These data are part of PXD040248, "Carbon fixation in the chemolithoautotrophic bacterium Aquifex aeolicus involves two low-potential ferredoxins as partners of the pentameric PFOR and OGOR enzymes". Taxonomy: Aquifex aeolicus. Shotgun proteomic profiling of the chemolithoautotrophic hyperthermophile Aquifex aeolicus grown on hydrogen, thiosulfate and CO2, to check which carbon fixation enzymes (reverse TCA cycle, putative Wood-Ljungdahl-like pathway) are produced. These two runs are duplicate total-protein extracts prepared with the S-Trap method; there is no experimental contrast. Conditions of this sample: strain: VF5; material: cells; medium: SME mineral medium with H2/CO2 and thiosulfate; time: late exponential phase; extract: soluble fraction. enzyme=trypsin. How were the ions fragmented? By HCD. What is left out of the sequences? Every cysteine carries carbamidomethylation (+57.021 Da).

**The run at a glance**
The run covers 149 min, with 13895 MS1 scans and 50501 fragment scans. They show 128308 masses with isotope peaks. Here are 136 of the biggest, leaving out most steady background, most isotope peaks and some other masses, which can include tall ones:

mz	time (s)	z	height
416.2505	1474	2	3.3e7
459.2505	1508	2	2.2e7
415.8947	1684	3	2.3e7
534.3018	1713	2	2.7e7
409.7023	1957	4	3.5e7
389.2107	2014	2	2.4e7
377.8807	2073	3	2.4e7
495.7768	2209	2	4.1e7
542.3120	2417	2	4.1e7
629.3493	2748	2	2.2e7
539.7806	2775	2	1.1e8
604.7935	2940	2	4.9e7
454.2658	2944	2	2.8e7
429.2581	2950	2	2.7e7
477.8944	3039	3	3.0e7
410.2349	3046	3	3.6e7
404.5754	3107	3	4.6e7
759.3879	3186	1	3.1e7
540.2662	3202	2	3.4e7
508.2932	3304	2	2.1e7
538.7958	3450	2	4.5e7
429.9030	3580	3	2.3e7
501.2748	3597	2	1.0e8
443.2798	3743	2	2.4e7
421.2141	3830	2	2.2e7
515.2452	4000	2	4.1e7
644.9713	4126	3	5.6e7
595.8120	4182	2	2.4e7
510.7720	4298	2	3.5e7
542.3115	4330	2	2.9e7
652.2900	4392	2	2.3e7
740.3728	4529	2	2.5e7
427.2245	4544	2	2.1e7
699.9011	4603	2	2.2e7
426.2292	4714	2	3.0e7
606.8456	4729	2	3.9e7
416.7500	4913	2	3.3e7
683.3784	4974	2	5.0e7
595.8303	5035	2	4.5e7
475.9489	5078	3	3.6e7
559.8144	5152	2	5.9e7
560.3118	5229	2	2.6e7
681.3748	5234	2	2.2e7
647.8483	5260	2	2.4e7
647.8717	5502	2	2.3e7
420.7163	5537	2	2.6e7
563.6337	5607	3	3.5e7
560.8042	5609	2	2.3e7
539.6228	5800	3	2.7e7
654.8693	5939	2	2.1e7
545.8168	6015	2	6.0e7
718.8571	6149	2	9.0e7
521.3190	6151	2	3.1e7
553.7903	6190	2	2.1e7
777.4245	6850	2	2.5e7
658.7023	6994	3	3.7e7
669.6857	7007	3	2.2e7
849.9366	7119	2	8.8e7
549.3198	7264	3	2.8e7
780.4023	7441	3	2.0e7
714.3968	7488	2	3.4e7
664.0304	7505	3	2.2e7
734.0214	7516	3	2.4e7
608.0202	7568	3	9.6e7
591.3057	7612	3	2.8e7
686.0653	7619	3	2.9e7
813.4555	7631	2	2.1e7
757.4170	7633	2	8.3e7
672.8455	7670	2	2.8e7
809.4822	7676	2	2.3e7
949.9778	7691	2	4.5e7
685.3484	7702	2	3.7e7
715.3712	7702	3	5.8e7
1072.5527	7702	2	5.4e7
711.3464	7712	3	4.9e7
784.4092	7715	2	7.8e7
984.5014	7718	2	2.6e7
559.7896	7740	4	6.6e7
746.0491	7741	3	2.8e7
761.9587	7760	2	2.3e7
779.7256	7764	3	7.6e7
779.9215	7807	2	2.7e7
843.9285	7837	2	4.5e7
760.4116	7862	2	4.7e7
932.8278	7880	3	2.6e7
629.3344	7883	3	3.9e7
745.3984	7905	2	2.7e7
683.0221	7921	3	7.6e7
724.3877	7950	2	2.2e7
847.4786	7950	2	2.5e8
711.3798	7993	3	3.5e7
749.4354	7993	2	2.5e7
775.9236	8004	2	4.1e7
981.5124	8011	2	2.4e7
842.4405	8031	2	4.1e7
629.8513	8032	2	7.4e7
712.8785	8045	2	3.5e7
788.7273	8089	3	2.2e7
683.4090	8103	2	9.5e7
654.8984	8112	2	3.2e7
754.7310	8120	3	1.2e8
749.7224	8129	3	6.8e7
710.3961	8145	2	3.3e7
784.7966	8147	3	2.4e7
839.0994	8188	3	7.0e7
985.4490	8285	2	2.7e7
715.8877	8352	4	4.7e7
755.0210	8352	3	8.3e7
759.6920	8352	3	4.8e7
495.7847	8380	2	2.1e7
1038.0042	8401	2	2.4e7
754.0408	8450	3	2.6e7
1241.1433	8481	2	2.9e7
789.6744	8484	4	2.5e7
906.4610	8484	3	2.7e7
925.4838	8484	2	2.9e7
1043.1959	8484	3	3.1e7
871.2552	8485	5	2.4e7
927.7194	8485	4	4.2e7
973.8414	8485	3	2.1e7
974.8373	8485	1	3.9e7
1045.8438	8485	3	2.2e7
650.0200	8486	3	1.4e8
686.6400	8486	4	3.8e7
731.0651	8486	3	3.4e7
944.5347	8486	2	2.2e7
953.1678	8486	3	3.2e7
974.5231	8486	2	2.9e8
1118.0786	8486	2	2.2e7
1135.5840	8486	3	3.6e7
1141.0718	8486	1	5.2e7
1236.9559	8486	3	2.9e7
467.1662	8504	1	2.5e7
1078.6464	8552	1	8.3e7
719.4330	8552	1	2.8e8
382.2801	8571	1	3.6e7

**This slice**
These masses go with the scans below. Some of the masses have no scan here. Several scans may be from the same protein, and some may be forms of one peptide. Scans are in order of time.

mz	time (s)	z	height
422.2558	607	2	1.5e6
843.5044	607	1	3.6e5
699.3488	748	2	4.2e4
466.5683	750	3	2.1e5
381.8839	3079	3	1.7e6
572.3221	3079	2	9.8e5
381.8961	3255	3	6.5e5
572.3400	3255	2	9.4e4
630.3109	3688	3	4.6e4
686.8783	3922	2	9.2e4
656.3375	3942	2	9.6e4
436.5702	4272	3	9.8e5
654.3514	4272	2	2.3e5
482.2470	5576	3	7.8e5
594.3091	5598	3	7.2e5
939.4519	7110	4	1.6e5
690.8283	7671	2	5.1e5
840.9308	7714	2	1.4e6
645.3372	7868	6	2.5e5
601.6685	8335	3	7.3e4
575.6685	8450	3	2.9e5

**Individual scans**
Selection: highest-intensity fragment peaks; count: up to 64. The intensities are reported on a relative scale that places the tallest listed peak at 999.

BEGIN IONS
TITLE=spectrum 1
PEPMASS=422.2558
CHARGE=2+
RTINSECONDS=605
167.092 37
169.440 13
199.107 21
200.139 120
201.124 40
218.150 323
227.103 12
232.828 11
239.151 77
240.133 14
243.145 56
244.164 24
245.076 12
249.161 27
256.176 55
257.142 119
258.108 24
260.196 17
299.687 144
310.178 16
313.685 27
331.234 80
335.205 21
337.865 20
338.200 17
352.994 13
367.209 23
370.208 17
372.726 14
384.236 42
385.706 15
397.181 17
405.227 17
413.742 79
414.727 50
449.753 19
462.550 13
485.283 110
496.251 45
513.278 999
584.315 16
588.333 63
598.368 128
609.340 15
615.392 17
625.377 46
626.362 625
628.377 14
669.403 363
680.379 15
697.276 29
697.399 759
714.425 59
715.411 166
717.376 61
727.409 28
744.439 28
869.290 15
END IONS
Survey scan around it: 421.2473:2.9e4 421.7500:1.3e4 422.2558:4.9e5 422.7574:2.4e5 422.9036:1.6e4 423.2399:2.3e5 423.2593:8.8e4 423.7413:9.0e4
Leading candidate: VRQEIAK (99%)
Peaks accounted for: 200.139 -> y2-H2O, 201.124 -> y2-NH3, 218.150 -> y2, 239.151 -> b2-NH3, 256.176 -> b2, 257.142 -> b4++, 258.108 -> internal-QE, 313.685 -> b5++, 331.234 -> y3, 367.209 -> b3-NH3, 372.726 -> y6++, 384.236 -> b3, 413.742 -> precursor-NH3++, 485.283 -> a4, 496.251 -> b4-NH3, 513.278 -> b4, 588.333 -> y5, 598.368 -> a5, 609.340 -> b5-NH3, 626.362 -> b5, 669.403 -> a6, 680.379 -> b6-NH3, 697.399 -> b6, 727.409 -> y6-NH3, 744.439 -> y6

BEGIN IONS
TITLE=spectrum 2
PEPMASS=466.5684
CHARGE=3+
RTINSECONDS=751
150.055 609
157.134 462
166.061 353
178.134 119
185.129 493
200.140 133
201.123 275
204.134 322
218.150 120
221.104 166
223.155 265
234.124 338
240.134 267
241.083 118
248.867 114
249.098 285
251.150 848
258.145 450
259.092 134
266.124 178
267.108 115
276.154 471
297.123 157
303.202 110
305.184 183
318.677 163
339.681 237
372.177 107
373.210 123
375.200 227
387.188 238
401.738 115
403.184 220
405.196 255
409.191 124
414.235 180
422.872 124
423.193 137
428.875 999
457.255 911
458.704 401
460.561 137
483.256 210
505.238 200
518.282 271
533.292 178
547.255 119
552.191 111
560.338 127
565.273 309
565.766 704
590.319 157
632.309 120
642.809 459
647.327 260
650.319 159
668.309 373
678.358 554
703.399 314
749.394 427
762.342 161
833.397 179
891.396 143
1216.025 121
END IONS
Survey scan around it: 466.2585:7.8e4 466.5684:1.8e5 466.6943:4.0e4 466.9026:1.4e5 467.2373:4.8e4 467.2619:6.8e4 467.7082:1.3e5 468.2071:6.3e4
Leading candidate: LHQKEDEIEEK (99%)
Peaks accounted for: 223.155 -> a2, 251.150 -> b2, 258.145 -> y2-H2O, 276.154 -> y2, 318.677 -> b5++, 372.177 -> internal-EIE, 387.188 -> y3-H2O, 405.196 -> y3, 428.875 -> y10+++, 460.561 -> precursor-H2O+++, 518.282 -> y4, 565.273 -> y9-H2O++, 565.766 -> y9-NH3++, 642.809 -> y10++, 647.327 -> y5, 762.342 -> y6, 891.396 -> y7

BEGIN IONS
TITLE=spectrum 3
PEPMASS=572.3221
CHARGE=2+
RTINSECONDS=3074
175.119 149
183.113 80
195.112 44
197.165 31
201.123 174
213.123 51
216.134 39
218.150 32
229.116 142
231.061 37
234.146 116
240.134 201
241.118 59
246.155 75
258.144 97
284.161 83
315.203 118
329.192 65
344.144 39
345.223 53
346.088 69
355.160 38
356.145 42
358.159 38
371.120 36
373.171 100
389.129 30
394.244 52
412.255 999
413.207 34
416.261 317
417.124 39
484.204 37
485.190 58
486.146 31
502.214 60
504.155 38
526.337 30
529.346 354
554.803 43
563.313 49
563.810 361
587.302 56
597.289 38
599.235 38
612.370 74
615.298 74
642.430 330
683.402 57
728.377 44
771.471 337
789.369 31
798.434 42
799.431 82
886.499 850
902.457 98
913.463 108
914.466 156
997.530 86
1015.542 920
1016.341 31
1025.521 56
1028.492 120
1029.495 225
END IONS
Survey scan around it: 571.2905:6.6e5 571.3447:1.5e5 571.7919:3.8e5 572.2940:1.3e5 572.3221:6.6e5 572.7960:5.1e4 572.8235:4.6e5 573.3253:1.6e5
Leading candidate: KEDELIAVAR (99%)
Peaks accounted for: 175.119 -> y1, 240.134 -> b2-H2O, 241.118 -> b2-NH3, 246.155 -> y2, 258.144 -> b2, 345.223 -> y3, 355.160 -> b3-H2O, 356.145 -> b3-NH3, 358.159 -> internal-DEL, 373.171 -> b3, 416.261 -> y4, 484.204 -> b4-H2O, 485.190 -> b4-NH3, 502.214 -> b4, 529.346 -> y5, 563.313 -> precursor-H2O++, 563.810 -> precursor-NH3++, 587.302 -> a5, 597.289 -> b5-H2O, 615.298 -> b5, 642.430 -> y6, 728.377 -> b6, 771.471 -> y7, 886.499 -> y8, 997.530 -> y9-H2O, 1015.542 -> y9
Probable co-eluting peptide: IDDDASIPPAK (2+), giving 218.150 -> y2, 315.203 -> y3, 344.144 -> b3, 412.255 -> y4, 612.370 -> y6, 798.434 -> y8, 913.463 -> y9, 1028.492 -> y10

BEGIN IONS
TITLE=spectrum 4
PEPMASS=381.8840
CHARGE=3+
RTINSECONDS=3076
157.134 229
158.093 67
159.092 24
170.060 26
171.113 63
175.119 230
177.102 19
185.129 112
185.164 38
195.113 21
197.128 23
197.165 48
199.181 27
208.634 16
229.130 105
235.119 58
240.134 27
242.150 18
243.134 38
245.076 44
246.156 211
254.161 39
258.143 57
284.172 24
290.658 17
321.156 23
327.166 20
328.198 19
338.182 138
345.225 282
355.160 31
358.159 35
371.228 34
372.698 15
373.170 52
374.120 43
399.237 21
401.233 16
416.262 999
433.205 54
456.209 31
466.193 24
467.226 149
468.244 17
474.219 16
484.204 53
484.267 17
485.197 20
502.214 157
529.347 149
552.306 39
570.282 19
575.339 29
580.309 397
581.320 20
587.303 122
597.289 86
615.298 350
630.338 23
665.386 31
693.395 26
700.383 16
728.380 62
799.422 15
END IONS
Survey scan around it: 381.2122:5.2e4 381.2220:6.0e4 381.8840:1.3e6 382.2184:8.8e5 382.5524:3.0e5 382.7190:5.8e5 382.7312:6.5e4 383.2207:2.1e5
Same neutral mass as scan 3, at another charge and at about the same time. The peaks in common include that scan's b4, b5, b6, y1, y2, y3, y4 and y5.
Leading candidate: KEDELIAVAR (99%)
Peaks accounted for: 157.134 -> internal-IA-CO, 158.093 -> y1-NH3, 171.113 -> internal-AV, 175.119 -> y1, 185.129 -> internal-IA, 208.634 -> y4++, 229.130 -> y2-NH3, 240.134 -> b2-H2O, 242.150 -> internal-AVA, 243.134 -> internal-EL, 245.076 -> internal-ED, 246.156 -> y2, 258.143 -> b2, 328.198 -> y3-NH3, 345.225 -> y3, 355.160 -> b3-H2O, 358.159 -> internal-DEL, 373.170 -> b3, 374.120 -> internal-EDE, 399.237 -> y4-NH3, 416.262 -> y4, 474.219 -> a4, 484.204 -> b4-H2O, 502.214 -> b4, 529.347 -> y5, 587.303 -> a5, 597.289 -> b5-H2O, 615.298 -> b5, 700.383 -> a6, 728.380 -> b6, 799.422 -> b7

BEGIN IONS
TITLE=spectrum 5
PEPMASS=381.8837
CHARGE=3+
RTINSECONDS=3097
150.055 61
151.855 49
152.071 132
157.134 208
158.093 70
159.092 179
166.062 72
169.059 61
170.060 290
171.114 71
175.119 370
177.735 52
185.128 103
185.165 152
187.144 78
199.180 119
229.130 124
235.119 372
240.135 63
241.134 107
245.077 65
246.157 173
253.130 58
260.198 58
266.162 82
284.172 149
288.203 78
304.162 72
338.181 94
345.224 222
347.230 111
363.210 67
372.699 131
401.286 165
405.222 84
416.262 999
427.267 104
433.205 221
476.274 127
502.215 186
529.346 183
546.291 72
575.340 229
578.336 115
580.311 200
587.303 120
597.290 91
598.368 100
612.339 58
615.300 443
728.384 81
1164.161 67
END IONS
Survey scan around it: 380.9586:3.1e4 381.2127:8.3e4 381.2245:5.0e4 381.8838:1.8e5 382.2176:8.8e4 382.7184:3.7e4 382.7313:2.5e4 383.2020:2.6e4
Same neutral mass as scan 3, in a different charge state and at about the same time. The peaks in common include that scan's b4, b5, b6, y1, y2, y3, y4 and y5.
Leading candidate: KEDELIAVAR (99%)
Peaks accounted for: 158.093 -> y1-NH3, 175.119 -> y1, 229.130 -> y2-NH3, 240.135 -> b2-H2O, 246.157 -> y2, 345.224 -> y3, 416.262 -> y4, 502.215 -> b4, 529.346 -> y5, 587.303 -> a5, 597.290 -> b5-H2O, 615.300 -> b5, 728.384 -> b6

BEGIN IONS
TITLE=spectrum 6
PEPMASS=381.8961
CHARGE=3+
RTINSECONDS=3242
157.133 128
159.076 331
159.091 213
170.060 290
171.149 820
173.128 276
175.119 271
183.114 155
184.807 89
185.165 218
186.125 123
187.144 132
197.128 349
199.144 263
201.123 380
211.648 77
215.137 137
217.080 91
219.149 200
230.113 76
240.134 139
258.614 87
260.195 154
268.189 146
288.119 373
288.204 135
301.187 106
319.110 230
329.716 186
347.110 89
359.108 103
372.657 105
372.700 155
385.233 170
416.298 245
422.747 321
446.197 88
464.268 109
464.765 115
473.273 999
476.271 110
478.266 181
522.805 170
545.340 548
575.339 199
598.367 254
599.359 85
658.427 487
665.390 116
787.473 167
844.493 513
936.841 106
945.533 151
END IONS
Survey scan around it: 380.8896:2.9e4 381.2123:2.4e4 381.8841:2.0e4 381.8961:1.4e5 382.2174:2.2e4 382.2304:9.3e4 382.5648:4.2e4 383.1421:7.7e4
Leading candidate: VVTGEIEKLR (99%)
Peaks accounted for: 159.076 -> internal-TG, 171.149 -> a2, 173.128 -> internal-VT-CO, 175.119 -> y1, 183.114 -> internal-VT-H2O, 199.144 -> b2, 201.123 -> internal-VT, 288.119 -> internal-TGE, 288.204 -> y2, 329.716 -> y5++, 385.233 -> y6-H2O++, 416.298 -> y3, 422.747 -> y7++, 464.268 -> y8-H2O++, 473.273 -> y8++, 522.805 -> y9++, 545.340 -> y4, 658.427 -> y5, 787.473 -> y6, 844.493 -> y7, 945.533 -> y8

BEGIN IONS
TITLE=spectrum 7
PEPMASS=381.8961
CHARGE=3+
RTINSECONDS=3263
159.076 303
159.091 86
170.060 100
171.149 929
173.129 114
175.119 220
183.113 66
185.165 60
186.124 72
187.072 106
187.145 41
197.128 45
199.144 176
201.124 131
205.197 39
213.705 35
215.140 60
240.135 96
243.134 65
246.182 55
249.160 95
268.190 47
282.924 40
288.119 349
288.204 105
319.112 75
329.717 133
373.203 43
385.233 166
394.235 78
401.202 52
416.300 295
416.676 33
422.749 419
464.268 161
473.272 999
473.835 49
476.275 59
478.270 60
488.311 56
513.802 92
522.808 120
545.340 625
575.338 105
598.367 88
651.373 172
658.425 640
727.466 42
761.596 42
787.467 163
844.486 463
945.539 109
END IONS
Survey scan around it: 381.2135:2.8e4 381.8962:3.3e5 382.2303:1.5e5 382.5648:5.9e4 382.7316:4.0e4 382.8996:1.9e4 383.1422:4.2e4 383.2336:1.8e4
The same precursor as scan 6 and at about the same time. Shared peaks include that scan's y5, y5++, y6, y7, y7++, y8, y8++ and y9++.
Leading candidate: VVTGEIEKLR (99%)
Peaks accounted for: 159.076 -> internal-TG, 171.149 -> a2, 173.129 -> internal-VT-CO, 175.119 -> y1, 183.113 -> internal-VT-H2O, 187.072 -> internal-GE, 199.144 -> b2, 201.124 -> internal-VT, 215.140 -> internal-EI-CO, 243.134 -> internal-EI, 288.119 -> internal-TGE, 288.204 -> y2, 329.717 -> y5++, 385.233 -> y6-H2O++, 394.235 -> y6++, 401.202 -> internal-TGEI, 416.300 -> y3, 422.749 -> y7++, 464.268 -> y8-H2O++, 473.272 -> y8++, 476.275 -> b9-H2O++, 513.802 -> y9-H2O++, 522.808 -> y9++, 545.340 -> y4, 658.425 -> y5, 787.467 -> y6, 844.486 -> y7, 945.539 -> y8

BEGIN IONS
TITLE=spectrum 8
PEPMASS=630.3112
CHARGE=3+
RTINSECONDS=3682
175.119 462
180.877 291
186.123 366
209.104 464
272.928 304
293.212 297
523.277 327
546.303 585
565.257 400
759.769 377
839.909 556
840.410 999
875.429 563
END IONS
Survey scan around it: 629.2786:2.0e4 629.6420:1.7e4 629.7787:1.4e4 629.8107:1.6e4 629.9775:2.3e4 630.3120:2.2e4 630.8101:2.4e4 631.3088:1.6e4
Leading candidate: no reliable match

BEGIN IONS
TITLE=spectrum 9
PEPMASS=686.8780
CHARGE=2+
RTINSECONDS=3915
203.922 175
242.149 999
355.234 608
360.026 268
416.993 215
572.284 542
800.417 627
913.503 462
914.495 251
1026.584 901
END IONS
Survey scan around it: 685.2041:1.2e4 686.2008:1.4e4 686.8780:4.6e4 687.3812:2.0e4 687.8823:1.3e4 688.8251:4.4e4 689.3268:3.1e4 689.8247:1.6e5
Leading candidate: no peptide assigned

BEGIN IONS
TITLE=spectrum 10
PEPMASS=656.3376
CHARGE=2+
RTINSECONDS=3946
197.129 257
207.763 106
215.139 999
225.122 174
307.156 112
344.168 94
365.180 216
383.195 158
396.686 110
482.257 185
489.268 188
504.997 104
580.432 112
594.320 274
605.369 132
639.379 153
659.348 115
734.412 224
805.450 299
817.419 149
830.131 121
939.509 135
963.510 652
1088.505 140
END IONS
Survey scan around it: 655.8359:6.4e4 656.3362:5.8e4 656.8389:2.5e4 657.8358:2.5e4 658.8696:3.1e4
Leading candidate: no peptide assigned

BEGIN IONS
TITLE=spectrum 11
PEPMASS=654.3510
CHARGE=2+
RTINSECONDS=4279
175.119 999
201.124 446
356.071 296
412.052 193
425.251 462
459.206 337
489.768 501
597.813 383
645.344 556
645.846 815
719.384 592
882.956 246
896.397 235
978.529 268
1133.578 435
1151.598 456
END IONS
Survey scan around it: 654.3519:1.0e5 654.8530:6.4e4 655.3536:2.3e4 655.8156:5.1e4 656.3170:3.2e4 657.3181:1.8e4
Leading candidate: LSEEIYELRR (85%); anything else (15%)
Peaks accounted for: 175.119 -> y1, 201.124 -> b2, 425.251 -> y6++, 459.206 -> b4, 489.768 -> y7++, 597.813 -> y9++, 645.344 -> precursor-H2O++, 645.846 -> precursor-NH3++, 719.384 -> y5-NH3, 978.529 -> y7, 1133.578 -> b9

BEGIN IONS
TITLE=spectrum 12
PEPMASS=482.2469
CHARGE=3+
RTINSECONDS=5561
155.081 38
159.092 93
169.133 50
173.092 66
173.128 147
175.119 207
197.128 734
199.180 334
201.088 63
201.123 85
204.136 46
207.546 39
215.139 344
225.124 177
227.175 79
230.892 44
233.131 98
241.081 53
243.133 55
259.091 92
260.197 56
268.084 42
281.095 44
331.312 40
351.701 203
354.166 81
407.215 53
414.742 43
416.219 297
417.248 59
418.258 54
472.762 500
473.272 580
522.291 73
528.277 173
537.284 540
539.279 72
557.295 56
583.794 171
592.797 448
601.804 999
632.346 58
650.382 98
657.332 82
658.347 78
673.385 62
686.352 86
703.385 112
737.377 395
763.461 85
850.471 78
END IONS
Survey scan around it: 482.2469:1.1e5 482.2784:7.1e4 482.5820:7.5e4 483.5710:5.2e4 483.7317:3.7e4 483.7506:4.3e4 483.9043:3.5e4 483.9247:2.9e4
Leading candidate: EIEELERELER (99%)
Peaks accounted for: 175.119 -> y1, 215.139 -> a2, 225.124 -> b2-H2O, 241.081 -> internal-EE-H2O, 243.133 -> b2, 259.091 -> internal-EE, 351.701 -> y5++, 354.166 -> b3-H2O, 407.215 -> y6-H2O++, 416.219 -> y6++, 417.248 -> y3, 472.762 -> y7++, 528.277 -> y4-H2O, 537.284 -> y8++, 592.797 -> y9-H2O++, 601.804 -> y9++, 658.347 -> y10++

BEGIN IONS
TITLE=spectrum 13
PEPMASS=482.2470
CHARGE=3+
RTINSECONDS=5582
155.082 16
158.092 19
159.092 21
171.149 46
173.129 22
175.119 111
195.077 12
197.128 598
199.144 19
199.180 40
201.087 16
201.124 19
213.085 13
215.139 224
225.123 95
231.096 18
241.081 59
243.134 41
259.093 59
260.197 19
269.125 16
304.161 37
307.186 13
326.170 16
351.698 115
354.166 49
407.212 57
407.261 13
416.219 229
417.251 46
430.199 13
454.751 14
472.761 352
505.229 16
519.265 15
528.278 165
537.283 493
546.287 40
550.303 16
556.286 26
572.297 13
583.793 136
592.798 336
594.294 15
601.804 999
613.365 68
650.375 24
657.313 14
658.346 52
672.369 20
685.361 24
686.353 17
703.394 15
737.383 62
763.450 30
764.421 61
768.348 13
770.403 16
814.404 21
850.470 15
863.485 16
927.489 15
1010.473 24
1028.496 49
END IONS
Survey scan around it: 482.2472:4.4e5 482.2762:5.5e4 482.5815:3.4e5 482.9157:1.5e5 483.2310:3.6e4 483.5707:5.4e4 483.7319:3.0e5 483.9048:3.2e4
Same precursor as scan 12 and at about the same time. The peaks in common include scan 12's b2, y1, y5++, y6++, y7++, y8++, y9++ and y10++.
Leading candidate: EIEELERELER (99%)
Peaks accounted for: 158.092 -> y1-NH3, 175.119 -> y1, 215.139 -> a2, 225.123 -> b2-H2O, 231.096 -> internal-EE-CO, 241.081 -> internal-EE-H2O, 243.134 -> b2, 259.093 -> internal-EE, 304.161 -> y2, 351.698 -> y5++, 354.166 -> b3-H2O, 407.212 -> y6-H2O++, 416.219 -> y6++, 472.761 -> y7++, 528.278 -> y4-H2O, 537.283 -> y8++, 546.287 -> y4, 592.798 -> y9-H2O++, 601.804 -> y9++, 658.346 -> y10++, 685.361 -> y5-NH3, 814.404 -> y6-NH3, 927.489 -> y7-NH3, 1010.473 -> b8-H2O, 1028.496 -> b8

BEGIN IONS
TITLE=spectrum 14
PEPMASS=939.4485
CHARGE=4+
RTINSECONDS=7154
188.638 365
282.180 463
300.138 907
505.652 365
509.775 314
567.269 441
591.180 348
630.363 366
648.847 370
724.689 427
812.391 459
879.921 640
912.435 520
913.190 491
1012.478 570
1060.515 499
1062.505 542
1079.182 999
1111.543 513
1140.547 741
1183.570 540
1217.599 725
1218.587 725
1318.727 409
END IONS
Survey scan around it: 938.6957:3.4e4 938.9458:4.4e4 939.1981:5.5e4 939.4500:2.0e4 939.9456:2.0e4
Leading candidate: unknown

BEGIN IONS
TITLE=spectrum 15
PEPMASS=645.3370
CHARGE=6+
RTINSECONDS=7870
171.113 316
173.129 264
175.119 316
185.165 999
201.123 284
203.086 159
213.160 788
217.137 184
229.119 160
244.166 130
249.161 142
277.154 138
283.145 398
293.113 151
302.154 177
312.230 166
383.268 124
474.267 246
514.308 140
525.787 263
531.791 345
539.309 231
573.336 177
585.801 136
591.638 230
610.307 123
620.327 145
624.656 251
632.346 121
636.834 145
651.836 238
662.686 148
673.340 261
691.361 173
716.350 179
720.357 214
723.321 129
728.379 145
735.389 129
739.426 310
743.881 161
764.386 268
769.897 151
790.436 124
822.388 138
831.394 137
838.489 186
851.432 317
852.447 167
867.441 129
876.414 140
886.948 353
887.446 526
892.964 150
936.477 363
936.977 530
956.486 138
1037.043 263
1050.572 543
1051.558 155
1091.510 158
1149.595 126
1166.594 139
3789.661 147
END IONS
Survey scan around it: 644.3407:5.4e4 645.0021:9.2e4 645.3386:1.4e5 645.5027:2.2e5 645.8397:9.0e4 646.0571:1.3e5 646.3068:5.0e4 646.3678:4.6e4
Leading candidate: VLVAMIYEDGKPSYVQSIVAYVHHDPDVSINHLR via the M+2 peak (90%)
Peaks accounted for: 171.113 -> internal-VA, 173.129 -> internal-SI-CO, 175.119 -> y1, 185.165 -> a2, 201.123 -> internal-SI, 203.086 -> internal-AM, 213.160 -> b2, 249.161 -> internal-IY-CO, 277.154 -> internal-IY, 293.113 -> internal-YE, 302.154 -> internal-VAM, 312.230 -> b3, 383.268 -> b4, 514.308 -> b5, 525.787 -> y9++, 539.309 -> y4, 591.638 -> y15+++, 624.656 -> y16+++, 651.836 -> y11++, 691.361 -> y18+++, 720.357 -> y12++, 739.426 -> y6, 769.897 -> y13++, 838.489 -> y7, 851.432 -> y14++, 886.948 -> y15++, 887.446 -> y15++ isotope, 936.477 -> y16++, 936.977 -> y16++ isotope, 1050.572 -> y9

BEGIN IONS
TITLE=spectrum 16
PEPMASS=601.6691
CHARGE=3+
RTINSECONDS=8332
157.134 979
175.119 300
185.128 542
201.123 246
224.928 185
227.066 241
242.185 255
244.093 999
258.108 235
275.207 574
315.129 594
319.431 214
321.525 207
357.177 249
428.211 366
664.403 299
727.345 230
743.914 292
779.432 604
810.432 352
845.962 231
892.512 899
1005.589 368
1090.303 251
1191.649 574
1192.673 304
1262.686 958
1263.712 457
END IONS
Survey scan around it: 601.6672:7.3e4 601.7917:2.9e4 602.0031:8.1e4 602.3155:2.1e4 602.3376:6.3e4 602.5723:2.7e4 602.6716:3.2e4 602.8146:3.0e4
Leading candidate: IADQLADALLDEFIKK (90%); IADQIADALLDEFLKK (10%)
Leucine and isoleucine cannot be told apart here.
Peaks accounted for (first sequence): 157.134 -> a2, 185.128 -> b2, 242.185 -> internal-IK, 244.093 -> internal-DQ, 258.108 -> internal-ADA, 275.207 -> y2, 315.129 -> internal-ADQ, 357.177 -> internal-DQL, 428.211 -> b4, 664.403 -> y5, 743.914 -> y13-NH3++, 779.432 -> y6, 892.512 -> y7, 1005.589 -> y8, 1191.649 -> y10, 1262.686 -> y11

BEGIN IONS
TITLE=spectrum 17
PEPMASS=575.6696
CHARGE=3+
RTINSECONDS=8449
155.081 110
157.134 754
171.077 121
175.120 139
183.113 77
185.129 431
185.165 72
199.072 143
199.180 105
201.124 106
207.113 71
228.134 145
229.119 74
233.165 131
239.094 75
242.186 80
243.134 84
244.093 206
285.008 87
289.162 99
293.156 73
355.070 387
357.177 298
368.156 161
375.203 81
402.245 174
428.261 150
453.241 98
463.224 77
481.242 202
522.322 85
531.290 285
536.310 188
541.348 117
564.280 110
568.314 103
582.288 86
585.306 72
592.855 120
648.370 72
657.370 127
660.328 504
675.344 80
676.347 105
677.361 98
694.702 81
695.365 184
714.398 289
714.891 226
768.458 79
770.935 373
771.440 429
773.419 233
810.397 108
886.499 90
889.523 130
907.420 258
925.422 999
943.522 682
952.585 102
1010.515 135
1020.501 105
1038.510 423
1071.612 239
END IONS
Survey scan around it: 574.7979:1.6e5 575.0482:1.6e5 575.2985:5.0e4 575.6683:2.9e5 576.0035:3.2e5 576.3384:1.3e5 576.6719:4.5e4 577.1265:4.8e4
Leading candidate: ALLNELKGLIEELNR (99%)
Peaks accounted for: 157.134 -> a2, 175.120 -> y1, 185.129 -> b2, 228.134 -> internal-LN, 242.186 -> internal-LK, 243.134 -> internal-EL, 244.093 -> internal-NE, 289.162 -> y2, 357.177 -> internal-LNE, 402.245 -> y3, 531.290 -> y4, 536.310 -> y9++, 592.855 -> y10++, 648.370 -> y11-H2O++, 657.370 -> y11++, 660.328 -> y5, 714.398 -> y12++, 770.935 -> y13++, 771.440 -> y13++ isotope, 773.419 -> y6, 886.499 -> y7, 943.522 -> y8, 952.585 -> b9, 1071.612 -> y9

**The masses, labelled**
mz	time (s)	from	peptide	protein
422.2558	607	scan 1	VRQEIAK	aq_1476
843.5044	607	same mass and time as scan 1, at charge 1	VRQEIAK	aq_1476
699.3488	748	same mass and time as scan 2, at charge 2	LHQKEDEIEEK	aq_1476
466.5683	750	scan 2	LHQKEDEIEEK	aq_1476
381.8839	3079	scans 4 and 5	KEDELIAVAR	aq_1476
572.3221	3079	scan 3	KEDELIAVAR	aq_1476
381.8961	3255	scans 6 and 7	VVTGEIEKLR	aq_1476
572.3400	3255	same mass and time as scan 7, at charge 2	VVTGEIEKLR	aq_1476
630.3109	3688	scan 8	unknown	-
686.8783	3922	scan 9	unknown	-
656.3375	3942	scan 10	unknown	-
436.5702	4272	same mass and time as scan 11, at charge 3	LSEEIYELRR	aq_1476
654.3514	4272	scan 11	LSEEIYELRR	aq_1476
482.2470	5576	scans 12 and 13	EIEELERELER	aq_1476
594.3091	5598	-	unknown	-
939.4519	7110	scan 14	unknown	-
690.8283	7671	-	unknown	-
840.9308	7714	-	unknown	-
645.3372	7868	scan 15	VLVAMIYEDGKPSYVQSIVAYVHHDPDVSINHLR via the M+2 peak	metK
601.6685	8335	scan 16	IADQLADALLDEFIKK	metK
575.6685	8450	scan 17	ALLNELKGLIEELNR	aq_1476

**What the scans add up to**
- Scans 1, 2, 3, 4, 5, 6, 7, 11, 12, 13 and 17: 7 peptides of Uncharacterized protein aq_1476 (aq_1476, O67453). These scans cover residues 13-22, 38-65, 114-123, 135-145 and 155-169 of its 180 residues.
- Scans 15 and 16: 2 peptides of S-adenosylmethionine synthase (metK, O67222). These scans cover residues 18-33 and 161-194 of its 376 residues.